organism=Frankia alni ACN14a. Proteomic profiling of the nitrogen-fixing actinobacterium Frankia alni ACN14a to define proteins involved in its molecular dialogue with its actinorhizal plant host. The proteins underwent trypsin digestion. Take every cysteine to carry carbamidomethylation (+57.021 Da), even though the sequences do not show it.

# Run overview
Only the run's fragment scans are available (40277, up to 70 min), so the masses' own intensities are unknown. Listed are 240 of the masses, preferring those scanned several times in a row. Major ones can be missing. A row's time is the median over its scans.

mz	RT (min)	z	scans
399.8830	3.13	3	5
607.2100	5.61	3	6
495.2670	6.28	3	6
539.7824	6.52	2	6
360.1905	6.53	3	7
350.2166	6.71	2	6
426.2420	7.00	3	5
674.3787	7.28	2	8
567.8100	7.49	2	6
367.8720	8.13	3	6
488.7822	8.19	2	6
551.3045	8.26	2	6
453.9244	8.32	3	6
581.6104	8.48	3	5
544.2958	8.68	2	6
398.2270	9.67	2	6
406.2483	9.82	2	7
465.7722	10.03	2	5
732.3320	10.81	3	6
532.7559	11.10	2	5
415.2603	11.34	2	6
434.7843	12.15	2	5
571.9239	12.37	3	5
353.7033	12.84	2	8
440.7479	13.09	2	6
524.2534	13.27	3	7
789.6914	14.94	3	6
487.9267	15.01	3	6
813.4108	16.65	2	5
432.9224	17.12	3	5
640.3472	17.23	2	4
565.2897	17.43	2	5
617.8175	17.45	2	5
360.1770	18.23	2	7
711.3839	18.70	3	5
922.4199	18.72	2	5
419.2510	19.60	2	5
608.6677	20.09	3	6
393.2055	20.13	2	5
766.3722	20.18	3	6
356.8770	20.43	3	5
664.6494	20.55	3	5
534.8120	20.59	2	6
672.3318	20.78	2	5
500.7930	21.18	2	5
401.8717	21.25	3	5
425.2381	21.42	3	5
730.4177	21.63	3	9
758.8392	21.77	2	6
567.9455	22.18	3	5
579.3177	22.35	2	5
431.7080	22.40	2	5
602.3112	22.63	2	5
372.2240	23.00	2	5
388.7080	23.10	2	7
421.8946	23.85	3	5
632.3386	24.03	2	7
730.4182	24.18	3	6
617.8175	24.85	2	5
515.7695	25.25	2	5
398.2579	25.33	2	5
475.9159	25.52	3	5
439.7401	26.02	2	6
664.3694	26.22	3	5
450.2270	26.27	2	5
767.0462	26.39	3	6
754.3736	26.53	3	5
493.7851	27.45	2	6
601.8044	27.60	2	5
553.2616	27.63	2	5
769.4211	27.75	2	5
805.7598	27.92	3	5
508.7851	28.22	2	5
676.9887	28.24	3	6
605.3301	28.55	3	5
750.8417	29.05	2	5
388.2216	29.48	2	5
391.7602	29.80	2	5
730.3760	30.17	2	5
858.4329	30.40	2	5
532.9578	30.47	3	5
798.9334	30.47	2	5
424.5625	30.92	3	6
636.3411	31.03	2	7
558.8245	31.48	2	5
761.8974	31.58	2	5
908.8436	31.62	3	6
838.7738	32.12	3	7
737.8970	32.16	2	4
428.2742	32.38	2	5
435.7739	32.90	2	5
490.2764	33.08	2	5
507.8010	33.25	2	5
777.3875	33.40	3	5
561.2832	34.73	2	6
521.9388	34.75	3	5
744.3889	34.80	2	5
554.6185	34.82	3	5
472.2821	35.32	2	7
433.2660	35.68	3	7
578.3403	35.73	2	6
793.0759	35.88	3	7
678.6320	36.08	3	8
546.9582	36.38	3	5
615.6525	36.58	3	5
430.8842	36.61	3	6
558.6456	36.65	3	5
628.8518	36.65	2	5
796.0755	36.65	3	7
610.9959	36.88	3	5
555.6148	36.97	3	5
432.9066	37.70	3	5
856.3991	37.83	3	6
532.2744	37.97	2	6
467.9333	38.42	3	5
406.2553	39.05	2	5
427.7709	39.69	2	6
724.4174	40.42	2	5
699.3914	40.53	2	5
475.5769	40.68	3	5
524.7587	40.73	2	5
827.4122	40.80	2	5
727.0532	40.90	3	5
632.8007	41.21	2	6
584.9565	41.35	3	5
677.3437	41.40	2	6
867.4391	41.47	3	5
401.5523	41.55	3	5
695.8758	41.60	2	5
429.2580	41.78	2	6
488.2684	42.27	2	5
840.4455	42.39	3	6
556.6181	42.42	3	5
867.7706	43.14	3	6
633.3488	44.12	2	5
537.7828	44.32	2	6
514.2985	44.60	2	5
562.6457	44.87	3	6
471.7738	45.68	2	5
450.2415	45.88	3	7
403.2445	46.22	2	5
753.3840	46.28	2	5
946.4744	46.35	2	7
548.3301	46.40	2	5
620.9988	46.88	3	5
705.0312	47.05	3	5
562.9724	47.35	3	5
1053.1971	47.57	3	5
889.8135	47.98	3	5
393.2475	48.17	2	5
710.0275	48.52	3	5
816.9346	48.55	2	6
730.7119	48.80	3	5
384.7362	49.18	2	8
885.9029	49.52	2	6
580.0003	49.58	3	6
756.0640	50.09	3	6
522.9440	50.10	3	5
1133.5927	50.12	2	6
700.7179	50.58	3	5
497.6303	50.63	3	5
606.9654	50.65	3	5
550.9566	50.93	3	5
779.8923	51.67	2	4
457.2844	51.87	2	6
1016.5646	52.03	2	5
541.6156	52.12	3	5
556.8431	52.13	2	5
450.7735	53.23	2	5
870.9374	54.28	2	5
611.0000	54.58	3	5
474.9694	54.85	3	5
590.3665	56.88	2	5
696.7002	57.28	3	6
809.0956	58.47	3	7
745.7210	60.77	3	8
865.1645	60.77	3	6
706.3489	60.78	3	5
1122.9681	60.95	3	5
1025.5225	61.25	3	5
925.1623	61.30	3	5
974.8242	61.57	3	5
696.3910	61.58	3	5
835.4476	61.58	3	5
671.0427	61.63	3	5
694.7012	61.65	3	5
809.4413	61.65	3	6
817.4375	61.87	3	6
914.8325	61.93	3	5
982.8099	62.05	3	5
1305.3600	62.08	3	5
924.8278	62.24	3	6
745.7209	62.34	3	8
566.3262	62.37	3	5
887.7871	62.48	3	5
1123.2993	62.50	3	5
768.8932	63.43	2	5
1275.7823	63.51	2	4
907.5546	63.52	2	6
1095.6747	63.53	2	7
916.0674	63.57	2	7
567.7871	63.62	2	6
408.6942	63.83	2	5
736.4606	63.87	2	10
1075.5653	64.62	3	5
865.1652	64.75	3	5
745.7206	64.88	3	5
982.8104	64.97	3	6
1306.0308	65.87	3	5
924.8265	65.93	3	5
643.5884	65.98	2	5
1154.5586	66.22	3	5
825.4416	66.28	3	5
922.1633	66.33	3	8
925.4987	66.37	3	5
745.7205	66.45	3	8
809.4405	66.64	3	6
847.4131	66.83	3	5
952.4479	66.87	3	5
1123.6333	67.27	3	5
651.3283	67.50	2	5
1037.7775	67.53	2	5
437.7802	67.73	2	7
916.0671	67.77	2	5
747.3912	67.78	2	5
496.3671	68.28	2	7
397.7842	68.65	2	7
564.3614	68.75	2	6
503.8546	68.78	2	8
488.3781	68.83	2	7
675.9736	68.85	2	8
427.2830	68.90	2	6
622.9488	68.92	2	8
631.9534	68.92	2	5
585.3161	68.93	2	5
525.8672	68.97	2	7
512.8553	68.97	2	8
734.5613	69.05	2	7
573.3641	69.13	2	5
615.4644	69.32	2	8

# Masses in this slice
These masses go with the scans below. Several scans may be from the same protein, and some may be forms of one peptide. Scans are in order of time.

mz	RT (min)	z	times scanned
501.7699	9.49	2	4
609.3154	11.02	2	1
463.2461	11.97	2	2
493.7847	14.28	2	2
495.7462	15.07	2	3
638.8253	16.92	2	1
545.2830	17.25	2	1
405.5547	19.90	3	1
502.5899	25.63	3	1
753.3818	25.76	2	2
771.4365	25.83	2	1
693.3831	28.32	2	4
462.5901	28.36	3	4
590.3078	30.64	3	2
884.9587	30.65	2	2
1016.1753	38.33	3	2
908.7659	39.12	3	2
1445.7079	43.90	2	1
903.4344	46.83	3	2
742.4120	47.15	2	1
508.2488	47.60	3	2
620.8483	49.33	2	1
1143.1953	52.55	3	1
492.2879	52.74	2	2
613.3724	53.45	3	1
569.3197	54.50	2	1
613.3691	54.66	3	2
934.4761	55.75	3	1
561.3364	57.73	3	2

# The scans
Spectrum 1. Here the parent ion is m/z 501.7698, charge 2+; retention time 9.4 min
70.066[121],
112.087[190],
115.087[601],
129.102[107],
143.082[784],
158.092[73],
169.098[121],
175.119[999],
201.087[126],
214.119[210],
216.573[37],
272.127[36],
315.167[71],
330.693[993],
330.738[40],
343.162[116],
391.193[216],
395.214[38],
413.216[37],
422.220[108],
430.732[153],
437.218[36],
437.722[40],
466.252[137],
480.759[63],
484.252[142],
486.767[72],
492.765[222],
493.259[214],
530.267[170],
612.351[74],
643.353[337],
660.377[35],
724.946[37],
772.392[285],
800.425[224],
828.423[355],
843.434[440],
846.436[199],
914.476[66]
Annotation: 112.087 [imm(R-17)]; 115.087 [a2]; 143.082 [b2]; 158.092 [y1-17]; 175.119 [y1]; 201.087 [int. AE]; 214.119 [b3]; 272.127 [int. AAE]; 315.167 [a4]; 330.693 [y5^2+]; 343.162 [b4]; 391.193 [y3]; 395.214 [y6^2+]; 422.220 [y7-17^2+]; 430.732 [y7^2+]; 466.252 [y8^2+]; 492.765 [prec-18^2+]; 493.259 [prec-17^2+]; 530.267 [y4-17]; 612.351 [b6]; 643.353 [y5-17]; 660.377 [y5]; 772.392 [y6-17]; 800.425 [a8]; 828.423 [b8]; 843.434 [y7-17]; 914.476 [y8-17]
Suggested sequence: AAAELRSER
Probability correct: 99%

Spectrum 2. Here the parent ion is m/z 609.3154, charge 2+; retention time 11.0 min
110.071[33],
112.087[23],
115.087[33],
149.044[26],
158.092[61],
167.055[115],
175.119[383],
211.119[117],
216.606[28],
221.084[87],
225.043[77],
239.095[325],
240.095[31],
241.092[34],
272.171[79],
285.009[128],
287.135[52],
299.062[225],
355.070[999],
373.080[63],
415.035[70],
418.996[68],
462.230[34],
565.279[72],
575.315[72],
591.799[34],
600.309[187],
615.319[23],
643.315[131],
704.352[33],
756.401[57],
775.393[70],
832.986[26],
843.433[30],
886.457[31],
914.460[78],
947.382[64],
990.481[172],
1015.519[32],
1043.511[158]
Annotation: 112.087 [imm(R-17)]; 158.092 [y1-17]; 175.119 [y1]; 211.119 [b2-17]; 287.135 [y2-17]; 462.230 [y4]; 565.279 [y10-17^2+]; 575.315 [y5]; 600.309 [prec-18^2+]; 615.319 [a6]; 643.315 [b6]; 704.352 [y6]; 756.401 [b7]; 775.393 [y7]; 843.433 [b8]; 914.460 [b9]; 990.481 [y9]; 1015.519 [a10]; 1043.511 [b10]
Suggested sequence: ARSQAELSAER
Probability correct: 99%

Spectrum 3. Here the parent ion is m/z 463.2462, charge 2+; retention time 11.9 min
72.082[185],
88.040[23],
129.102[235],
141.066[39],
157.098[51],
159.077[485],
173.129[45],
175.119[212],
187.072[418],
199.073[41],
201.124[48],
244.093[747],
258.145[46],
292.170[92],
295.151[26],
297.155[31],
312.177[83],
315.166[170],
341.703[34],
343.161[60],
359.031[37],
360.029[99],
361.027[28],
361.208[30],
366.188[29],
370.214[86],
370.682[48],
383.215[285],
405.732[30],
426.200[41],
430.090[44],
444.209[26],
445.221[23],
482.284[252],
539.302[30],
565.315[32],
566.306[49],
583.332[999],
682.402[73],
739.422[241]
Annotation: 72.082 [imm(V)]; 88.040 [a1]; 129.102 [int. GV-28]; 157.098 [int. GV]; 159.077 [a2]; 173.129 [int. VT-28]; 175.119 [y1]; 187.072 [b2]; 201.124 [int. VT]; 244.093 [b3]; 258.145 [int. GVT]; 292.170 [y5^2+]; 295.151 [y2-17]; 312.177 [y2]; 315.166 [a4]; 341.703 [y6^2+]; 343.161 [b4]; 361.208 [y7-18^2+]; 366.188 [y3-17]; 370.214 [y7^2+]; 383.215 [y3]; 405.732 [y8^2+]; 426.200 [b5-18]; 444.209 [b5]; 482.284 [y4]; 566.306 [y5-17]; 583.332 [y5]; 682.402 [y6]; 739.422 [y7]
Suggested sequence: DAGVTVAHR
Probability correct: 99%

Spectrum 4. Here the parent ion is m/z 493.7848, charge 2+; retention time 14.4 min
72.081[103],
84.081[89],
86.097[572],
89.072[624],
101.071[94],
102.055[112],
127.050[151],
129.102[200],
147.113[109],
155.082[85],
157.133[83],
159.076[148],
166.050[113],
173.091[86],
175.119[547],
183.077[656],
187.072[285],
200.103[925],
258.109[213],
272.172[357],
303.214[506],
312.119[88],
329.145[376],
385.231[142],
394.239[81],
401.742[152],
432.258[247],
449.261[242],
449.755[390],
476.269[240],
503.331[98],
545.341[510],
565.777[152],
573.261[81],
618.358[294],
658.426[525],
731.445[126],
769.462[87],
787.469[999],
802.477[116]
Annotation: 84.081 [imm(K-17)]; 86.097 [imm(L/I)]; 101.071 [imm(Q)]; 102.055 [imm(E)]; 175.119 [y1]; 183.077 [b2-17]; 200.103 [b2]; 303.214 [y2]; 312.119 [b3-17]; 329.145 [b3]; 385.231 [y6-18^2+]; 394.239 [y6^2+]; 432.258 [y3]; 449.261 [y7-18^2+]; 449.755 [y7-17^2+]; 545.341 [y4]; 658.426 [y5]; 769.462 [y6-18]; 787.469 [y6]
Suggested sequence: AQEILEKR
Probability correct: 99%
Likely also present: GEALDTVKR (2+), giving 187.072 [b2]; 258.109 [b3]; 503.331 [y4]; 618.358 [y5]; 731.445 [y6]; 802.477 [y7]

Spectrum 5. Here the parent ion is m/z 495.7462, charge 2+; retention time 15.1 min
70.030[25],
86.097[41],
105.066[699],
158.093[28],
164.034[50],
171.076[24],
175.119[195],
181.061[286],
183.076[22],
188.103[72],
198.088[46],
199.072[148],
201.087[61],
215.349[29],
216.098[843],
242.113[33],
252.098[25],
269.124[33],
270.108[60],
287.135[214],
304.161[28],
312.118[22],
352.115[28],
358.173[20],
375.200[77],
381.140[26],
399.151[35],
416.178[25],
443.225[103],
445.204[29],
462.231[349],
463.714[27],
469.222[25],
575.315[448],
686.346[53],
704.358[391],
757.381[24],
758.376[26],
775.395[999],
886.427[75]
Against scan 2, this peptide measures about 227.14 Da lighter. Shared peaks include scan 2's y1, y4, y5, y6 and y7. Shifted by that mass: scan 2's b6 to 416.178 (b4 here).
Annotation: 86.097 [imm(L/I)]; 158.093 [y1-17]; 175.119 [y1]; 183.076 [int. AE-18]; 188.103 [a2]; 198.088 [b2-18]; 199.072 [b2-17]; 201.087 [int. AE]; 216.098 [b2]; 269.124 [b3-18]; 270.108 [b3-17]; 287.135 [b3]; 304.161 [y2]; 358.173 [y3-17]; 375.200 [y3]; 399.151 [b4-17]; 416.178 [b4]; 443.225 [y8-18^2+]; 445.204 [y4-17]; 462.231 [y4]; 575.315 [y5]; 686.346 [y6-18]; 704.358 [y6]; 757.381 [y7-18]; 775.395 [y7]; 886.427 [y8-17]
Suggested sequence: SQAELSAER
Probability correct: 99%

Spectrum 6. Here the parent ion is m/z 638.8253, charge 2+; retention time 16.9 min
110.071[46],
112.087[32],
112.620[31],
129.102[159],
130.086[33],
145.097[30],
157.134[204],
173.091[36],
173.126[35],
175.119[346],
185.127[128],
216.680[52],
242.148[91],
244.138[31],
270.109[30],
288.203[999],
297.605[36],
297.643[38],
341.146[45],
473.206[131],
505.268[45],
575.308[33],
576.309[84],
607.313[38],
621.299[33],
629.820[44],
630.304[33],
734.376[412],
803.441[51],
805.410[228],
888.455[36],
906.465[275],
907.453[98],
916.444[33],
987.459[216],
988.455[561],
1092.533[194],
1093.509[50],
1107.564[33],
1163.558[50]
Annotation: 112.087 [imm(R-17)]; 145.097 [int. TA-28]; 157.134 [a2]; 173.091 [int. TA]; 175.119 [y1]; 185.127 [b2]; 242.148 [b3]; 505.268 [y5]; 576.309 [y6]; 629.820 [prec-18^2+]; 630.304 [prec-17^2+]; 734.376 [y8]; 805.410 [y9]; 888.455 [y10-18]; 906.465 [y10]; 1092.533 [y12]; 1163.558 [y13]
Suggested sequence: IAGETAGTAASATR
Probability correct: 99%

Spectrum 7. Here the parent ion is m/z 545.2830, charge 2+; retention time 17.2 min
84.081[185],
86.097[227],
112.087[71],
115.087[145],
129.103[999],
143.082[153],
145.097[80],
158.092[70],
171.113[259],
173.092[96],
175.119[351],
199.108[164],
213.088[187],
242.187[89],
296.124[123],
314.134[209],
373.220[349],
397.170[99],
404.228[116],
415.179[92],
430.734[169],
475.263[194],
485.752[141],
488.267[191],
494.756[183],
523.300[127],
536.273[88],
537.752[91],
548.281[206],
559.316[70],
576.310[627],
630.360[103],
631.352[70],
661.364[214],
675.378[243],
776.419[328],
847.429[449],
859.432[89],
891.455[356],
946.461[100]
Annotation: 112.087 [imm(R-17)]; 115.087 [int. AA-28]; 143.082 [int. AA]; 145.097 [int. TA-28]; 158.092 [y1-17]; 171.113 [a2]; 173.092 [int. TA]; 175.119 [y1]; 199.108 [b2]; 213.088 [int. PD]; 296.124 [b3-18]; 314.134 [b3]; 397.170 [b4-18]; 404.228 [y4]; 415.179 [b4]; 475.263 [y5]; 485.752 [y10-18^2+]; 494.756 [y10^2+]; 536.273 [prec-18^2+]; 576.310 [y6]; 675.378 [y7]; 776.419 [y8]; 891.455 [y9]
Suggested sequence: TPDTVTAASAR
Probability correct: 99%

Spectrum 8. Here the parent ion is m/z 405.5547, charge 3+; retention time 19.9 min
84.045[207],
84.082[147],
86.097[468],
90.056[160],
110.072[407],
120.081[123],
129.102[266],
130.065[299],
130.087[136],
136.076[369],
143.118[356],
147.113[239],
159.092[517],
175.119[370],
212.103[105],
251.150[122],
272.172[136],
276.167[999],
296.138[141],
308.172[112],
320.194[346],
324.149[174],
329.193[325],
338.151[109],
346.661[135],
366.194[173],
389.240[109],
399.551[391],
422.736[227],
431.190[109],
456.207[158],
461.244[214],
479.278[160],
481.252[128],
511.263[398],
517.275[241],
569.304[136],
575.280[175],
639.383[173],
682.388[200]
Annotation: 84.045 [imm(E-18)]; 86.097 [imm(L/I)]; 175.119 [y1]; 276.167 [y2]; 366.194 [y6^2+]; 399.551 [prec-18^3+]; 422.736 [y7^2+]; 461.244 [b8-18^2+]; 479.278 [y8^2+]; 575.280 [y5]
Suggested sequence: QELLRPSDTR
Probability correct: 99%

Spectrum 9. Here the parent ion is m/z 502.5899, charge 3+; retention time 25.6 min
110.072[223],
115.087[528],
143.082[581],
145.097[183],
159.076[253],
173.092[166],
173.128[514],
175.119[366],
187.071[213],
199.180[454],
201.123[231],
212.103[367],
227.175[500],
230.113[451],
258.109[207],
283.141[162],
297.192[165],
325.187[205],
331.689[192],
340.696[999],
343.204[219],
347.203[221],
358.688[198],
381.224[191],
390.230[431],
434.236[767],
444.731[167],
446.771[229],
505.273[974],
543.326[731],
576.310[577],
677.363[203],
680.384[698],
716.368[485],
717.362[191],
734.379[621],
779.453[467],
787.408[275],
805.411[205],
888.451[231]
Relative to scan 6, the neutral mass is about 229.11 Da heavier. Recurring here: that scan's y1, y5, y6, y8 and y9.
Annotation: 115.087 [a2]; 143.082 [b2]; 145.097 [int. TA-28]; 159.076 [int. AS]; 173.092 [int. TA]; 173.128 [int. SI-28]; 175.119 [y1]; 187.071 [int. GE]; 201.123 [int. SI]; 212.103 [b3-18]; 230.113 [b3]; 258.109 [int. AGE]; 325.187 [b4-18]; 347.203 [y3]; 358.688 [y8-18^2+]; 434.236 [y4]; 444.731 [y10-18^2+]; 505.273 [y5]; 576.310 [y6]; 677.363 [y7]; 716.368 [y8-18]; 734.379 [y8]; 787.408 [y9-18]; 805.411 [y9]; 888.451 [y10-18]
Suggested sequence: AASIAGETAGTAASATR
Probability correct: 99%

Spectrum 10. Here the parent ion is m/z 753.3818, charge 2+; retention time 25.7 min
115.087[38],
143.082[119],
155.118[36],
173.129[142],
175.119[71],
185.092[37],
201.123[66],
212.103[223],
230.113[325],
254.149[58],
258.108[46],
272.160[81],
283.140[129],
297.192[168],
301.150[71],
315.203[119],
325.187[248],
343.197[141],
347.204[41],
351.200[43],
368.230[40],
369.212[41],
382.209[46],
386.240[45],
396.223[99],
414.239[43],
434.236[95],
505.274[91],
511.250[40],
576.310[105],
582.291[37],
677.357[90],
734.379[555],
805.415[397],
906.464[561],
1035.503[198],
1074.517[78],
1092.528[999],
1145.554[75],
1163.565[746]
Same neutral mass as scan 9, at another charge and at about the same time. The peaks in common include that scan's y1, y3, y4, y5, y6, y7, y8 and y9.
Annotation: 115.087 [a2]; 143.082 [b2]; 173.129 [int. SI-28]; 175.119 [y1]; 201.123 [int. SI]; 212.103 [b3-18]; 230.113 [b3]; 254.149 [int. ASI-18]; 258.108 [int. AGE]; 272.160 [int. ASI]; 301.150 [int. AGTA]; 315.203 [a4]; 325.187 [b4-18]; 343.197 [b4]; 347.204 [y3]; 386.240 [a5]; 396.223 [b5-18]; 414.239 [b5]; 434.236 [y4]; 505.274 [y5]; 576.310 [y6]; 582.291 [y13^2+]; 677.357 [y7]; 734.379 [y8]; 805.415 [y9]; 906.464 [y10]; 1035.503 [y11]; 1074.517 [y12-18]; 1092.528 [y12]; 1145.554 [y13-18]; 1163.565 [y13]
Suggested sequence: AASIAGETAGTAASATR
Probability correct: 99%

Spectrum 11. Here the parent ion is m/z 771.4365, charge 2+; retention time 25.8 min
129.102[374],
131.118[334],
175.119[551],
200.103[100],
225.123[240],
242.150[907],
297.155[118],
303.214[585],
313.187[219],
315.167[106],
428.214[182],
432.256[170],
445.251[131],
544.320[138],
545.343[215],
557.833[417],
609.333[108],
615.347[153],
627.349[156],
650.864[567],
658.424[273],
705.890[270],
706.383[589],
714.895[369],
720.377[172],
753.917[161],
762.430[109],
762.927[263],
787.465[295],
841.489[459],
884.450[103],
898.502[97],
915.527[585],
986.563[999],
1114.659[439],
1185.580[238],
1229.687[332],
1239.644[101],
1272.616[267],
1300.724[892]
Relative to scan 4, the neutral mass is about 555.30 Da heavier. The peaks in common include that scan's y1, y2, y3, y4, y5 and y6. Moved by the same mass: scan 4's b3 to 884.450 (b8 here).
Annotation: 175.119 [y1]; 200.103 [int. QA]; 225.123 [b2-17]; 242.150 [b2]; 303.214 [y2]; 313.187 [b3]; 315.167 [int. ADK]; 428.214 [b4]; 432.256 [y3]; 545.343 [y4]; 557.833 [y9^2+]; 609.333 [b6-18]; 615.347 [y10^2+]; 627.349 [b6]; 650.864 [y11^2+]; 658.424 [y5]; 705.890 [y12-18^2+]; 706.383 [y12-17^2+]; 714.895 [y12^2+]; 762.430 [prec-18^2+]; 762.927 [prec-17^2+]; 787.465 [y6]; 884.450 [b8]; 898.502 [y7-17]; 915.527 [y7]; 986.563 [y8]; 1114.659 [y9]; 1229.687 [y10]; 1300.724 [y11]
Suggested sequence: IQADKAQEILEKR
Probability correct: 99%
Likely also present: AAQSGGDDPTVVAAAGR (2+), giving 445.251 [y5]; 544.320 [y6]; 841.489 [y9]; 1185.580 [y13]; 1272.616 [y14]

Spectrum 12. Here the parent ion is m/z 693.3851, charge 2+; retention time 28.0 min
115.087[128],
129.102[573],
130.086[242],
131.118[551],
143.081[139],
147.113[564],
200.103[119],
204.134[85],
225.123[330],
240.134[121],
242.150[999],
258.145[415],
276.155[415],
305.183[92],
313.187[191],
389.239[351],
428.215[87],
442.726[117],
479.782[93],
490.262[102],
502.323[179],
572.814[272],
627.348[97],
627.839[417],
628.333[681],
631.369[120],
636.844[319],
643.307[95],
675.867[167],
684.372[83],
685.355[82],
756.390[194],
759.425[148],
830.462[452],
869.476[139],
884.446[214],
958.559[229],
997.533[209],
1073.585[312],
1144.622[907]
Against scan 11, this peptide measures about 156.10 Da lighter. Shared peaks include scan 11's b2, b3, b4, b6 and b8. Moved by the same mass: that scan's y2 to 147.113 (y1 here), y3 to 276.155 (y2 here), y4 to 389.239 (y3 here), y5 to 502.323 (y4 here), y6 to 631.369 (y5 here).
Annotation: 129.102 [y1-18]; 130.086 [y1-17]; 147.113 [y1]; 200.103 [int. QA]; 225.123 [b2-17]; 242.150 [b2]; 258.145 [y2-18]; 276.155 [y2]; 313.187 [b3]; 389.239 [y3]; 428.215 [b4]; 442.726 [b8^2+]; 479.782 [y8^2+]; 490.262 [b9-18^2+]; 502.323 [y4]; 572.814 [y10^2+]; 627.348 [b6]; 627.839 [y11-18^2+]; 628.333 [y11-17^2+]; 631.369 [y5]; 636.844 [y11^2+]; 759.425 [y6]; 830.462 [y7]; 884.446 [b8]; 958.559 [y8]; 997.533 [b9]; 1073.585 [y9]; 1144.622 [y10]
Suggested sequence: IQADKAQEILEK
Probability correct: 99%

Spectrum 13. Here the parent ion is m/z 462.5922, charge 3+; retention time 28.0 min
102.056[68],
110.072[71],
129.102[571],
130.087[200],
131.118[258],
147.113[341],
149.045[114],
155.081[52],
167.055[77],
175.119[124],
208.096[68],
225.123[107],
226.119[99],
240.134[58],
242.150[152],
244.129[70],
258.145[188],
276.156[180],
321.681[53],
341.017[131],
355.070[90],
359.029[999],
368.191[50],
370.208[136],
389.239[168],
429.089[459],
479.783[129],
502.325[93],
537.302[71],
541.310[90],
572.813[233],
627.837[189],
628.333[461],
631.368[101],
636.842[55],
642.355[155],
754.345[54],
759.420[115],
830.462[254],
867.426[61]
The same neutral mass as scan 12, in a different charge state and at about the same time. Recurring here: scan 12's y3, y4, y5, y6, y7, y8^2+, y10^2+ and y11^2+.
Annotation: 102.056 [imm(E)]; 129.102 [y1-18]; 130.087 [y1-17]; 147.113 [y1]; 225.123 [b2-17]; 242.150 [b2]; 244.129 [int. DK]; 258.145 [y2-18]; 276.156 [y2]; 389.239 [y3]; 479.783 [y8^2+]; 502.325 [y4]; 537.302 [y9^2+]; 572.813 [y10^2+]; 627.837 [y11-18^2+]; 628.333 [y11-17^2+]; 631.368 [y5]; 636.842 [y11^2+]; 759.420 [y6]; 830.462 [y7]; 867.426 [b8-17]
Suggested sequence: IQADKAQEILEK
Probability correct: 99%

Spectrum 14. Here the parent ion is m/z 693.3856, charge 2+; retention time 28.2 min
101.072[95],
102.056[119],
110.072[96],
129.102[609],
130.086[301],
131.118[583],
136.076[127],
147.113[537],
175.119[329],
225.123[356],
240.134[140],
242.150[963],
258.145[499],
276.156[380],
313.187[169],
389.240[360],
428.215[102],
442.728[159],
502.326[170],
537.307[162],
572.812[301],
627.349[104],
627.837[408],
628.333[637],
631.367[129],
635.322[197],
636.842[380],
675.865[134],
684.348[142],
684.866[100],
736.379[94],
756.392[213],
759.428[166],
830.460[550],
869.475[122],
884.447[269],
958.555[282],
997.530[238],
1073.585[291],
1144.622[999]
The same precursor as scan 12 and at about the same time. Shared peaks include that scan's y5, y6, y7, y8, y9, y10, y10^2+ and y11^2+.
Annotation: 101.072 [imm(Q)]; 102.056 [imm(E)]; 129.102 [y1-18]; 130.086 [y1-17]; 147.113 [y1]; 225.123 [b2-17]; 242.150 [b2]; 258.145 [y2-18]; 276.156 [y2]; 313.187 [b3]; 389.240 [y3]; 428.215 [b4]; 442.728 [b8^2+]; 502.326 [y4]; 572.812 [y10^2+]; 627.349 [b6]; 627.837 [y11-18^2+]; 628.333 [y11-17^2+]; 631.367 [y5]; 636.842 [y11^2+]; 684.866 [prec-17^2+]; 759.428 [y6]; 830.460 [y7]; 884.447 [b8]; 958.555 [y8]; 997.530 [b9]; 1073.585 [y9]; 1144.622 [y10]
Suggested sequence: IQADKAQEILEK
Probability correct: 99%

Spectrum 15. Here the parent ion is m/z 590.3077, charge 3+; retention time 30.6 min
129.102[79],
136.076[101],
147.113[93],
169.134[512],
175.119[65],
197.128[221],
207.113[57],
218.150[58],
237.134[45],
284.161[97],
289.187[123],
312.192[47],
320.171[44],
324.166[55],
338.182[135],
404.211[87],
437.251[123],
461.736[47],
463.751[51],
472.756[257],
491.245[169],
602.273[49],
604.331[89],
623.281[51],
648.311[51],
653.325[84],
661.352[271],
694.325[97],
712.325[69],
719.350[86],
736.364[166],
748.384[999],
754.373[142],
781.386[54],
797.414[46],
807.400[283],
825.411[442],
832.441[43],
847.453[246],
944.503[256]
Annotation: 129.102 [y1-18]; 147.113 [y1]; 169.134 [int. PV-28]; 197.128 [int. PV]; 218.150 [y2]; 237.134 [int. HV]; 284.161 [int. PVS]; 289.187 [y3]; 320.171 [b3-18]; 324.166 [int. SHV]; 338.182 [b3]; 404.211 [y4]; 437.251 [b4]; 461.736 [b9^2+]; 463.751 [y10-18^2+]; 472.756 [y10^2+]; 491.245 [y5]; 604.331 [y6]; 653.325 [b6]; 661.352 [y7]; 736.364 [b7-18]; 748.384 [y8]; 754.373 [b7]; 797.414 [a8]; 807.400 [b8-18]; 825.411 [b8]; 847.453 [y9]; 944.503 [y10]
Suggested sequence: ISHVTDTAPVSGLSDAAK
Probability correct: 99%

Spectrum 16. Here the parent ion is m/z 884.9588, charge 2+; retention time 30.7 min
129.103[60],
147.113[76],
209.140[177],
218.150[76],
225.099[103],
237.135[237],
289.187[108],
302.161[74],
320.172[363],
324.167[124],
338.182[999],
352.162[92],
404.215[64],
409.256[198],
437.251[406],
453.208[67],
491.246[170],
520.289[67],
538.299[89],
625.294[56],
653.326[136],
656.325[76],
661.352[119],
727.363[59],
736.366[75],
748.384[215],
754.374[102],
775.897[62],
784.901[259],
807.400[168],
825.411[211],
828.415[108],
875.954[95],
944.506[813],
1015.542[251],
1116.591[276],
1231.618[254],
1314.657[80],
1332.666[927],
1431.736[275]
Same neutral mass as scan 15, at another charge and at about the same time. The peaks in common include that scan's y1, y2, y3, y4, y5, y7, y8 and y10.
Annotation: 129.103 [y1-18]; 147.113 [y1]; 209.140 [int. HV-28]; 218.150 [y2]; 225.099 [int. SH]; 237.135 [int. HV]; 289.187 [y3]; 320.172 [b3-18]; 324.167 [int. SHV]; 338.182 [b3]; 404.215 [y4]; 409.256 [a4]; 437.251 [b4]; 453.208 [int. HVTD]; 491.246 [y5]; 520.289 [b5-18]; 538.299 [b5]; 653.326 [b6]; 661.352 [y7]; 736.366 [b7-18]; 748.384 [y8]; 754.374 [b7]; 775.897 [y16-18^2+]; 784.901 [y16^2+]; 807.400 [b8-18]; 825.411 [b8]; 828.415 [y17^2+]; 875.954 [prec-18^2+]; 944.506 [y10]; 1015.542 [y11]; 1116.591 [y12]; 1231.618 [y13]; 1314.657 [y14-18]; 1332.666 [y14]; 1431.736 [y15]
Suggested sequence: ISHVTDTAPVSGLSDAAK
Probability correct: 99%

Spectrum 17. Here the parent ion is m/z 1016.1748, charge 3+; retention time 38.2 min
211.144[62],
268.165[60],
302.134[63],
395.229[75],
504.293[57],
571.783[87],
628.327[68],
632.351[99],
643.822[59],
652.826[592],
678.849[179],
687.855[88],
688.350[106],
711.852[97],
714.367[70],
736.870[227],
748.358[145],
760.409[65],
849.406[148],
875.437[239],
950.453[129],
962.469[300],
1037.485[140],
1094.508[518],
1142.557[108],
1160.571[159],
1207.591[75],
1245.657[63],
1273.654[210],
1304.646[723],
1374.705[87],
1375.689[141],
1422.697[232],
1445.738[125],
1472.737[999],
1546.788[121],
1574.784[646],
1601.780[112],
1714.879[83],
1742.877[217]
Annotation: 211.144 [int. PI]; 268.165 [int. PIG]; 302.134 [int. TAE]; 504.293 [b4]; 571.783 [b10-18^2+]; 628.327 [b11-18^2+]; 632.351 [b5]; 643.822 [y14-18^2+]; 652.826 [y14^2+]; 678.849 [b12-18^2+]; 687.855 [b12^2+]; 688.350 [y15^2+]; 714.367 [b13-18^2+]; 736.870 [y16^2+]; 748.358 [y8]; 760.409 [b6]; 849.406 [y9]; 875.437 [b7]; 950.453 [y10]; 962.469 [b8]; 1037.485 [y11]; 1094.508 [y12]; 1142.557 [b10-18]; 1160.571 [b10]; 1207.591 [y13]; 1245.657 [a11]; 1273.654 [b11]; 1304.646 [y14]; 1374.705 [b12]; 1375.689 [y15]; 1445.738 [b13]; 1472.737 [y16]; 1546.788 [a14]; 1574.784 [b14]; 1601.780 [y17]; 1714.879 [a16]; 1742.877 [b16]
Suggested sequence: RYLAQQDSPTITAEPAPIGSTTGSAAATDR
Probability correct: 99%

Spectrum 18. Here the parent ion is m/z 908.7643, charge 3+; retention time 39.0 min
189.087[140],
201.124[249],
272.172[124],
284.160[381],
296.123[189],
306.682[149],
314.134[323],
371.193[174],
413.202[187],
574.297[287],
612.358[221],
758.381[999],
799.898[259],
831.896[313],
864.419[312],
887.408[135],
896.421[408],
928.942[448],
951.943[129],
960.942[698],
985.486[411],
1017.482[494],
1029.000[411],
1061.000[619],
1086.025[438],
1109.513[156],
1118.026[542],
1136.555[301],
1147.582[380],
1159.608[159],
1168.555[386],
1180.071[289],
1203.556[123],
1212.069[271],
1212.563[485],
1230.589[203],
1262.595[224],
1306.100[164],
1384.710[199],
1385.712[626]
Annotation: 189.087 [int. ST]; 201.124 [b2]; 272.172 [y2]; 284.160 [b3-18]; 296.123 [int. EPS-18]; 306.682 [y5^2+]; 314.134 [int. EPS]; 371.193 [b4-18]; 574.297 [y10^2+]; 612.358 [y5]; 758.381 [y14^2+]; 799.898 [y15-64^2+]; 831.896 [y15^2+]; 864.419 [y16-64^2+]; 887.408 [y16-18^2+]; 896.421 [y16^2+]; 928.942 [y17-64^2+]; 951.943 [y17-18^2+]; 960.942 [y17^2+]; 985.486 [y18-64^2+]; 1017.482 [y18^2+]; 1029.000 [y19-64^2+]; 1061.000 [y19^2+]; 1086.025 [y20-64^2+]; 1109.513 [y20-17^2+]; 1118.026 [y20^2+]; 1147.582 [y10]; 1168.555 [y21^2+]; 1203.556 [y22-17^2+]; 1212.069 [y22^2+]; 1212.563 [y22^2+ 13C]; 1306.100 [y24^2+]
Suggested sequence: LSTSTNSLEEM[Oxidation]PGVDTTFGEPSRPR
Probability correct: 99%

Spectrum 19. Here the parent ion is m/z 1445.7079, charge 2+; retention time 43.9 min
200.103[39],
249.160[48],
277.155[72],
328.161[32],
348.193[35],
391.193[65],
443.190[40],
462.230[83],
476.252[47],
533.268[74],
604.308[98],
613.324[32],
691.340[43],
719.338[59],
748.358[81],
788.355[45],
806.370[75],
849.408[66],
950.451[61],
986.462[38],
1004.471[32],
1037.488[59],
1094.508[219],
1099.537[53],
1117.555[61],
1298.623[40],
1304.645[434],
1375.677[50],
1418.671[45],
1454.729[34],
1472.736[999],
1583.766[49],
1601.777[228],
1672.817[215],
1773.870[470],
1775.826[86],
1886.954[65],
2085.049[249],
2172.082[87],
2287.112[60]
Compared with scan 17, the neutral mass is about 156.10 Da lighter. Shared peaks include scan 17's y9, y10, y11, y12, y14, y15, y16 and y17. Shifted by that mass: scan 17's b4 to 348.193 (b3 here), b5 to 476.252 (b4 here), b6 to 604.308 (b5 here), b7 to 719.338 (b6 here), b8 to 806.370 (b7 here).
Annotation: 200.103 [int. AQ]; 249.160 [a2]; 277.155 [b2]; 328.161 [int. AQQ]; 348.193 [b3]; 391.193 [y3]; 443.190 [int. AQQD]; 462.230 [y4]; 476.252 [b4]; 533.268 [y5]; 604.308 [b5]; 613.324 [int. PTITAE]; 691.340 [y7]; 719.338 [b6]; 748.358 [y8]; 788.355 [b7-18]; 806.370 [b7]; 849.408 [y9]; 950.451 [y10]; 986.462 [b9-18]; 1004.471 [b9]; 1037.488 [y11]; 1094.508 [y12]; 1099.537 [b10-18]; 1117.555 [b10]; 1298.623 [y27-18^2+]; 1304.645 [y14]; 1375.677 [y15]; 1418.671 [b13]; 1454.729 [y16-18]; 1472.736 [y16]; 1583.766 [y17-18]; 1601.777 [y17]; 1672.817 [y18]; 1773.870 [y19]; 1886.954 [y20]; 2085.049 [y22]; 2172.082 [y23]; 2287.112 [b23]
Suggested sequence: YLAQQDSPTITAEPAPIGSTTGSAAATDR
Probability correct: 99%

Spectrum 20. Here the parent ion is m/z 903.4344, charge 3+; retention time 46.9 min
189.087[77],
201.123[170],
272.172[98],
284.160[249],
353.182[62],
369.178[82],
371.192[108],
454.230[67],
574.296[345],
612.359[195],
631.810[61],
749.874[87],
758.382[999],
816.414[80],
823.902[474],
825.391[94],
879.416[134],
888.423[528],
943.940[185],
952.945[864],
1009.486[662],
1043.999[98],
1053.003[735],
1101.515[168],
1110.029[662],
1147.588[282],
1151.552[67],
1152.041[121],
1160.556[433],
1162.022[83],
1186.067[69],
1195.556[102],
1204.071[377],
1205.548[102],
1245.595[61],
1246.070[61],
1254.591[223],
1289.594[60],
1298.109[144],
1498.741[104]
Relative to scan 18, the neutral mass is about 15.99 Da lighter. Shared peaks include that scan's b2, y2, y5, y10, y10^2+ and y14^2+. Moved by the same mass, divided by the ion's charge: scan 18's y15^2+ to 823.902, y16^2+ to 888.423, y17^2+ to 952.945, y18^2+ to 1009.486, y19^2+ to 1053.003.
Annotation: 189.087 [int. ST]; 201.123 [b2]; 272.172 [y2]; 284.160 [b3-18]; 369.178 [int. PGVD]; 371.192 [b4-18]; 574.296 [y10^2+]; 612.359 [y5]; 631.810 [y11^2+]; 749.874 [y14-17^2+]; 758.382 [y14^2+]; 823.902 [y15^2+]; 879.416 [y16-18^2+]; 888.423 [y16^2+]; 943.940 [y17-18^2+]; 952.945 [y17^2+]; 1009.486 [y18^2+]; 1043.999 [y19-18^2+]; 1053.003 [y19^2+]; 1101.515 [y20-17^2+]; 1110.029 [y20^2+]; 1147.588 [y10]; 1151.552 [y21-18^2+]; 1152.041 [y21-17^2+]; 1160.556 [y21^2+]; 1195.556 [y22-17^2+]; 1204.071 [y22^2+]; 1245.595 [y11-17]; 1246.070 [y23-17^2+]; 1254.591 [y23^2+]; 1289.594 [y24-17^2+]; 1298.109 [y24^2+]; 1498.741 [y14-17]
Suggested sequence: LSTSTNSLEEMPGVDTTFGEPSRPR
Probability correct: 99%

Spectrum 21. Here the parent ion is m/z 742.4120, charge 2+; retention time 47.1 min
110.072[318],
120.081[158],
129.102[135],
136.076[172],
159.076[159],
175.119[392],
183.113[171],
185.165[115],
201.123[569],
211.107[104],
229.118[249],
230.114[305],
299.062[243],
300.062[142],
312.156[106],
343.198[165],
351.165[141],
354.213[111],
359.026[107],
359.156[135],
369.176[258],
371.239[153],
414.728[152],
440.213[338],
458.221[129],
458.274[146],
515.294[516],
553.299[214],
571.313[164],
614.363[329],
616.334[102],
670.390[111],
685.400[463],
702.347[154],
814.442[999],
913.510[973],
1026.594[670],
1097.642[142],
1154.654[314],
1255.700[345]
Annotation: 159.076 [int. TG]; 175.119 [y1]; 201.123 [a2]; 211.107 [b2-18]; 229.118 [b2]; 230.114 [int. TGA]; 312.156 [b3-18]; 343.198 [y7^2+]; 354.213 [y3-17]; 369.176 [b4-18]; 371.239 [y3]; 440.213 [b5-18]; 458.221 [b5]; 458.274 [y4]; 515.294 [y5]; 553.299 [b6-18]; 571.313 [b6]; 614.363 [y6]; 685.400 [y7]; 814.442 [y8]; 913.510 [y9]; 1026.594 [y10]; 1097.642 [y11]; 1154.654 [y12]; 1255.700 [y13]
Suggested sequence: EVTGALVEAVGSPVR
Probability correct: 99%

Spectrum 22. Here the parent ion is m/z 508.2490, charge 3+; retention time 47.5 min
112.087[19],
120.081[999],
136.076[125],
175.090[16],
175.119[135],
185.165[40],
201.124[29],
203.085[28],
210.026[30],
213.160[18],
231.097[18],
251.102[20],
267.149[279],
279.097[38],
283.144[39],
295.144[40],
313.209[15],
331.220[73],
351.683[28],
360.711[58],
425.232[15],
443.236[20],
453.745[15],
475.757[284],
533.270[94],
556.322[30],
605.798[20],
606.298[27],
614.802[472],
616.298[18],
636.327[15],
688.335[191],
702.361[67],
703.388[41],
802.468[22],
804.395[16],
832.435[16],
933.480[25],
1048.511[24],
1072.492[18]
Annotation: 112.087 [imm(R-17)]; 120.081 [imm(F)]; 136.076 [imm(Y)]; 175.119 [y1]; 231.097 [int. TE]; 251.102 [int. YD-28]; 267.149 [a2]; 279.097 [int. YD]; 295.144 [b2]; 313.209 [y2-18]; 331.220 [y2]; 360.711 [y5^2+]; 425.232 [y6^2+]; 443.236 [y3-17]; 475.757 [y7^2+]; 533.270 [y8^2+]; 556.322 [y4-17]; 605.798 [y9-18^2+]; 606.298 [y9-18^2+ 13C]; 614.802 [y9^2+]; 688.335 [y10^2+]; 703.388 [y5-17]; 832.435 [y6-17]; 933.480 [y7-17]; 1048.511 [y8-17]
Suggested sequence: FFYDTEFIERR
Probability correct: 99%

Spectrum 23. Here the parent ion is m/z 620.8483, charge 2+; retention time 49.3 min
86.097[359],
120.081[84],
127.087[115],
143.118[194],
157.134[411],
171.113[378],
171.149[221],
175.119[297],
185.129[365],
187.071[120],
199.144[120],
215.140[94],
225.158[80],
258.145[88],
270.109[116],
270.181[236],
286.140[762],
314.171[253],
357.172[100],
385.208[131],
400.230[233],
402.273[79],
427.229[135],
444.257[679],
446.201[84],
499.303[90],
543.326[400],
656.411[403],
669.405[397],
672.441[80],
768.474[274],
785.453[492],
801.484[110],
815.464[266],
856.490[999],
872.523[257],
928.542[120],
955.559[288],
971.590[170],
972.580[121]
Annotation: 86.097 [imm(L/I)]; 143.118 [int. VA-28]; 171.113 [int. VA]; 171.149 [int. VV-28]; 175.119 [y1]; 187.071 [b2]; 199.144 [int. VV]; 258.145 [a3]; 270.181 [int. VVA]; 286.140 [b3]; 314.171 [int. DVV]; 385.208 [b4]; 427.229 [y4-17]; 444.257 [y4]; 543.326 [y5]; 656.411 [y6]; 785.453 [y7]; 856.490 [y8]; 955.559 [y9]
Suggested sequence: ADVVAELVPTAR
Probability correct: 99%
Likely also present: GPDGFVGLVPAGR (2+), giving 270.109 [b3]; 400.230 [y4]; 499.303 [y5]; 669.405 [y7]; 768.474 [y8]

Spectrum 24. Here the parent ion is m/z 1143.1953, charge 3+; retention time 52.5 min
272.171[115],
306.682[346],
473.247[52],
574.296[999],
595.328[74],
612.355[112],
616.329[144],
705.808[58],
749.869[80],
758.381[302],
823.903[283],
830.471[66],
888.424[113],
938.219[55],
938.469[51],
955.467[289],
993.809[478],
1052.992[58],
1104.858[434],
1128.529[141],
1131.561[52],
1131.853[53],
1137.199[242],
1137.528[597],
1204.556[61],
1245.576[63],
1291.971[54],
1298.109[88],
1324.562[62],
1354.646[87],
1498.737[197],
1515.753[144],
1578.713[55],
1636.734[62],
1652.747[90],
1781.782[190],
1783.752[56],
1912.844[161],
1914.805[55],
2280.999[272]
Relative to scan 20, this peptide measures about 719.28 Da heavier. The peaks in common include that scan's y2, y5, y10^2+, y14^2+, y15^2+, y16^2+, y19^2+ and y24^2+.
Annotation: 272.171 [y2]; 306.682 [y5^2+]; 473.247 [y8^2+]; 574.296 [y10^2+]; 595.328 [y5-17]; 612.355 [y5]; 705.808 [b13^2+]; 749.869 [y14-17^2+]; 758.381 [y14^2+]; 823.903 [y15^2+]; 888.424 [y16^2+]; 1052.992 [y19^2+]; 1104.858 [y30^3+]; 1137.199 [prec-18^3+]; 1137.528 [prec-17^3+]; 1245.576 [y11-17]; 1298.109 [y24^2+]; 1354.646 [y25^2+]; 1498.737 [y14-17]; 1515.753 [y14]; 1578.713 [b29^2+]; 1652.747 [b15]; 1781.782 [b16]; 1912.844 [b17]; 2280.999 [b21]
Suggested sequence: DAFDDRLSTSTNSLEEMPGVDTTFGEPSRPR
Probability correct: 90%

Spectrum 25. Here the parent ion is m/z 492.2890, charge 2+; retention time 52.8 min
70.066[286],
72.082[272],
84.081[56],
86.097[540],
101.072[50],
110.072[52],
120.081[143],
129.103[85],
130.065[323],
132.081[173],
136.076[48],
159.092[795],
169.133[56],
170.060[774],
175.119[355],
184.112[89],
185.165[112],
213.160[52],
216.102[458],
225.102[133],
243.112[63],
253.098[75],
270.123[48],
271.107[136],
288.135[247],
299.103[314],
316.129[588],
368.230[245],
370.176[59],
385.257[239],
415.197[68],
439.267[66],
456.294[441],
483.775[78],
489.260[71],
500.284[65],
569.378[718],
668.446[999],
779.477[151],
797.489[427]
Annotation: 70.066 [imm(P)]; 72.082 [imm(V)]; 86.097 [imm(L/I)]; 159.092 [imm(W)]; 175.119 [y1]; 185.165 [int. VL-28]; 213.160 [int. VL]; 288.135 [a2]; 316.129 [b2]; 368.230 [y3-17]; 385.257 [y3]; 415.197 [b3]; 439.267 [y4-17]; 456.294 [y4]; 483.775 [prec-17^2+]; 569.378 [y5]; 668.446 [y6]; 779.477 [y7-18]; 797.489 [y7]
Suggested sequence: WEVLAPLR
Probability correct: 99%

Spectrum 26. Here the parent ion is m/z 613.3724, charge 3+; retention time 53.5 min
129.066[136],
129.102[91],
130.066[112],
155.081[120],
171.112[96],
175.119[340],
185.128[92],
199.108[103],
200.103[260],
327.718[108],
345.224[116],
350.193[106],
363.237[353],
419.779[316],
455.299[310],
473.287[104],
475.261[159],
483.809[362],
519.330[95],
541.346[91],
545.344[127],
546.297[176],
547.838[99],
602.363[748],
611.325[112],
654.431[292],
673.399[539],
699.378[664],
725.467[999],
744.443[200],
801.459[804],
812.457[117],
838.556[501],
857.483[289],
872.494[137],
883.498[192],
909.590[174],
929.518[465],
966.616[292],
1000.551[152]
Annotation: 129.066 [int. AG]; 171.112 [int. GL]; 175.119 [y1]; 185.128 [int. LA]; 200.103 [int. AGA]; 327.718 [b6^2+]; 345.224 [y3]; 363.237 [b7^2+]; 419.779 [b8^2+]; 455.299 [b9^2+]; 483.809 [b10^2+]; 519.330 [b11^2+]; 541.346 [b5]; 545.344 [y5]; 547.838 [b12^2+]; 602.363 [y6]; 654.431 [b6]; 673.399 [y7]; 725.467 [b7]; 744.443 [y8]; 801.459 [y9]; 838.556 [b8]; 872.494 [y10]; 909.590 [b9]; 929.518 [y11]; 966.616 [b10]; 1000.551 [y12]
Suggested sequence: RGLLTLALAGAGAAGTVAVR
Probability correct: 99%

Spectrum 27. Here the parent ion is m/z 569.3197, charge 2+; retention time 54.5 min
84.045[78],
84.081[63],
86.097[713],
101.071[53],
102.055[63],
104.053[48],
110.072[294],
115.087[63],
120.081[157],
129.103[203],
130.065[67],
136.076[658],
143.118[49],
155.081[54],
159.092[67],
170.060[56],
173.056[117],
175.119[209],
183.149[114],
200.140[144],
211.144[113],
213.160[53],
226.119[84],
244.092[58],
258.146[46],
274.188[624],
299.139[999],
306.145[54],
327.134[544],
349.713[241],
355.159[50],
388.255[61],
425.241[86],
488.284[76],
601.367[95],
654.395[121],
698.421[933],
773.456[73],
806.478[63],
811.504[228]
Annotation: 86.097 [imm(L/I)]; 136.076 [imm(Y)]; 175.119 [y1]; 183.149 [int. LP-28]; 211.144 [int. LP]; 213.160 [int. LV]; 274.188 [y2]; 299.139 [a2]; 327.134 [b2]; 349.713 [y6^2+]; 425.241 [int. PLVD]; 488.284 [y4]; 601.367 [y5]; 698.421 [y6]; 811.504 [y7]
Suggested sequence: YYLPLVDVR
Probability correct: 99%

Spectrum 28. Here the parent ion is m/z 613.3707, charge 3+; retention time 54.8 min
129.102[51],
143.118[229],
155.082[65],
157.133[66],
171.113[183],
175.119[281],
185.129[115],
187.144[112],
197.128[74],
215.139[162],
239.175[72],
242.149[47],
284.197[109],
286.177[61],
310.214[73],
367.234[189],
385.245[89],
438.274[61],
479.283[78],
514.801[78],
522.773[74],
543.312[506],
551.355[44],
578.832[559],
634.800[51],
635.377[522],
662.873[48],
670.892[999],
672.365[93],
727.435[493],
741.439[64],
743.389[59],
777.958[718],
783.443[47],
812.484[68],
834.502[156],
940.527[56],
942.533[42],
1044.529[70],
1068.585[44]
Annotation: 143.118 [a2]; 157.133 [int. LA-28]; 171.113 [b2]; 175.119 [y1]; 185.129 [int. LA]; 187.144 [int. LT-28]; 197.128 [int. LT-18]; 215.139 [int. LT]; 242.149 [int. LAG]; 284.197 [b3]; 286.177 [int. TLA]; 367.234 [b4-18]; 385.245 [b4]; 479.283 [y10^2+]; 514.801 [y11^2+]; 543.312 [y12^2+]; 551.355 [b6-18]; 578.832 [y13^2+]; 635.377 [y14^2+]; 670.892 [y15^2+]; 727.435 [y16^2+]; 741.439 [y7-17]; 777.958 [y17^2+]; 834.502 [y18^2+]; 940.527 [y10-17]; 1068.585 [y12-17]
Suggested sequence: GLLTLALAGAGAAGTVAVRR
Probability correct: 99%

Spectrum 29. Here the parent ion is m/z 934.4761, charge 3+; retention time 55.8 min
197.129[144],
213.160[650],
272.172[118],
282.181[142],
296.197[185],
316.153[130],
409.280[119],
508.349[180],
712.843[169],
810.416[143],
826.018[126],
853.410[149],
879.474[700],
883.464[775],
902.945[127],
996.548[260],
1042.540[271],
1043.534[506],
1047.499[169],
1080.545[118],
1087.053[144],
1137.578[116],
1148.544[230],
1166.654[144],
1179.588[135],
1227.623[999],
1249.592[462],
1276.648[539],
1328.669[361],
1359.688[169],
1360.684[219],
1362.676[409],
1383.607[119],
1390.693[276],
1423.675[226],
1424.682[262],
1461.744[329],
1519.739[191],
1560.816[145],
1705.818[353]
Annotation: 213.160 [b2]; 272.172 [y2]; 282.181 [int. PAL]; 316.153 [int. VDT]; 853.410 [y13^2+]; 879.474 [y7]; 902.945 [y14^2+]; 1042.540 [y8]; 1043.534 [y17^2+]; 1087.053 [y18^2+]; 1137.578 [y19^2+]; 1179.588 [y9]; 1276.648 [y10]; 1390.693 [y11]; 1519.739 [y12]; 1705.818 [y13]
Suggested sequence: LVVDTTSPALVWENPHYPAYYLPR
Probability correct: 90%

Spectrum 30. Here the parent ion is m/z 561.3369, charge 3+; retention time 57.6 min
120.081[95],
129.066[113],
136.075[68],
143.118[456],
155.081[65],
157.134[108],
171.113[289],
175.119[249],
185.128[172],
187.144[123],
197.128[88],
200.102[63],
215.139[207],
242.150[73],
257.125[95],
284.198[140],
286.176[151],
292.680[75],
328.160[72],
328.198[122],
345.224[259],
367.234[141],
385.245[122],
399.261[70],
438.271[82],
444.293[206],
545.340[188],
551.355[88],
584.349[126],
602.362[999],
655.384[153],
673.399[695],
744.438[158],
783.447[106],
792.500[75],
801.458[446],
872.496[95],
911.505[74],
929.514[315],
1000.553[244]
Compared with scan 28, this peptide measures about 156.10 Da lighter. Recurring here: that scan's b2, b3, b4 and y1.
Annotation: 129.066 [int. AG]; 143.118 [a2]; 157.134 [int. LA-28]; 171.113 [b2]; 175.119 [y1]; 185.128 [int. LA]; 187.144 [int. LT-28]; 197.128 [int. LT-18]; 200.102 [int. AGA]; 215.139 [int. LT]; 242.150 [int. LAG]; 257.125 [int. AGAG]; 284.198 [b3]; 286.176 [int. TLA]; 292.680 [y6-18^2+]; 328.198 [y3-17]; 345.224 [y3]; 367.234 [b4-18]; 385.245 [b4]; 399.261 [int. LTLA]; 444.293 [y4]; 545.340 [y5]; 551.355 [b6-18]; 584.349 [y6-18]; 602.362 [y6]; 655.384 [y7-18]; 673.399 [y7]; 744.438 [y8]; 783.447 [y9-18]; 792.500 [b9-18]; 801.458 [y9]; 872.496 [y10]; 911.505 [y11-18]; 929.514 [y11]; 1000.553 [y12]
Suggested sequence: GLLTLALAGAGAAGTVAVR
Probability correct: 99%

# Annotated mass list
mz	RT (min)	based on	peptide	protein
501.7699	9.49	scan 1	AAAELRSER	Uncharacterized protein (Q0RAZ8)
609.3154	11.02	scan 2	ARSQAELSAER	Uncharacterized protein (Q0RAZ8)
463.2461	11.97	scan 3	DAGVTVAHR	Uncharacterized protein (Q0RAZ8)
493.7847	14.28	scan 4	AQEILEKR	Uncharacterized protein (Q0RAZ8)
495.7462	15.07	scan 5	SQAELSAER	Uncharacterized protein (Q0RAZ8)
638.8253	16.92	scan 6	IAGETAGTAASATR	Uncharacterized protein (Q0RAZ8)
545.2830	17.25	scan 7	TPDTVTAASAR	Glycosyltransferase (Q0RRC4)
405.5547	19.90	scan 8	QELLRPSDTR	DUF427 domain-containing protein (Q0RGJ2)
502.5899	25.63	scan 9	AASIAGETAGTAASATR	Uncharacterized protein (Q0RAZ8)
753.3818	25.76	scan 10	AASIAGETAGTAASATR	Uncharacterized protein (Q0RAZ8)
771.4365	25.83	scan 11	IQADKAQEILEKR	Uncharacterized protein (Q0RAZ8)
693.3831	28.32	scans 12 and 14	IQADKAQEILEK	Uncharacterized protein (Q0RAZ8)
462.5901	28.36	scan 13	IQADKAQEILEK	Uncharacterized protein (Q0RAZ8)
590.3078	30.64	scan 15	ISHVTDTAPVSGLSDAAK	Uncharacterized protein (Q0RAZ8)
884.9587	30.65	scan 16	ISHVTDTAPVSGLSDAAK	Uncharacterized protein (Q0RAZ8)
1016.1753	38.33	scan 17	RYLAQQDSPTITAEPAPIGSTTGSAAATDR	Uncharacterized protein (Q0RAZ8)
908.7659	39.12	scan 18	LSTSTNSLEEM[Oxidation]PGVDTTFGEPSRPR	Uncharacterized protein (Q0RAZ8)
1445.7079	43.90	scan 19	YLAQQDSPTITAEPAPIGSTTGSAAATDR	Uncharacterized protein (Q0RAZ8)
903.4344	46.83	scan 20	LSTSTNSLEEMPGVDTTFGEPSRPR	Uncharacterized protein (Q0RAZ8)
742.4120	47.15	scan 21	EVTGALVEAVGSPVR	Glycosyltransferase (Q0RRC4)
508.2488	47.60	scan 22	FFYDTEFIERR	3'-5' exoribonuclease (Q0RFL7)
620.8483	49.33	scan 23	ADVVAELVPTAR	DUF427 domain-containing protein (Q0RGJ2)
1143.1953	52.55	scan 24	DAFDDRLSTSTNSLEEMPGVDTTFGEPSRPR	Uncharacterized protein (Q0RAZ8)
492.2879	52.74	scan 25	WEVLAPLR	3'-5' exoribonuclease (Q0RFL7)
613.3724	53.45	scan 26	RGLLTLALAGAGAAGTVAVR	Uncharacterized protein (Q0RAZ8)
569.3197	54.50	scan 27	YYLPLVDVR	DUF427 domain-containing protein (Q0RGJ2)
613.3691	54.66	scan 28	GLLTLALAGAGAAGTVAVRR	Uncharacterized protein (Q0RAZ8)
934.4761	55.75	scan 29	LVVDTTSPALVWENPHYPAYYLPR	DUF427 domain-containing protein (Q0RGJ2)
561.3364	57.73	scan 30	GLLTLALAGAGAAGTVAVR	Uncharacterized protein (Q0RAZ8)

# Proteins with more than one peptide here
- Scans 1, 2, 3, 4, 5, 6, 9, 10, 11, 12, 13, 14, 15, 16, 17, 18, 19, 20, 24, 26, 28 and 30: 17 peptides of Uncharacterized protein (FRAAL6767, Q0RAZ8). These scans cover residues 9-26, 39-64, 104-114, 117-125, 140-152, 169-218 and 223-253 of its 253 residues.
- Scans 7 and 21: 2 peptides of Glycosyltransferase (FRAAL1235, Q0RRC4). These scans cover residues 116-126 and 303-317 of its 375 residues.
- Scans 8, 23, 27 and 29: 4 peptides of DUF427 domain-containing protein (FRAAL4754, Q0RGJ2). These scans cover residues 27-62 and 167-185 of its 245 residues.
- Scans 22 and 25: 2 peptides of 3'-5' exoribonuclease (FRAAL5085, Q0RFL7). These scans cover residues 5-15 and 158-165 of its 176 residues.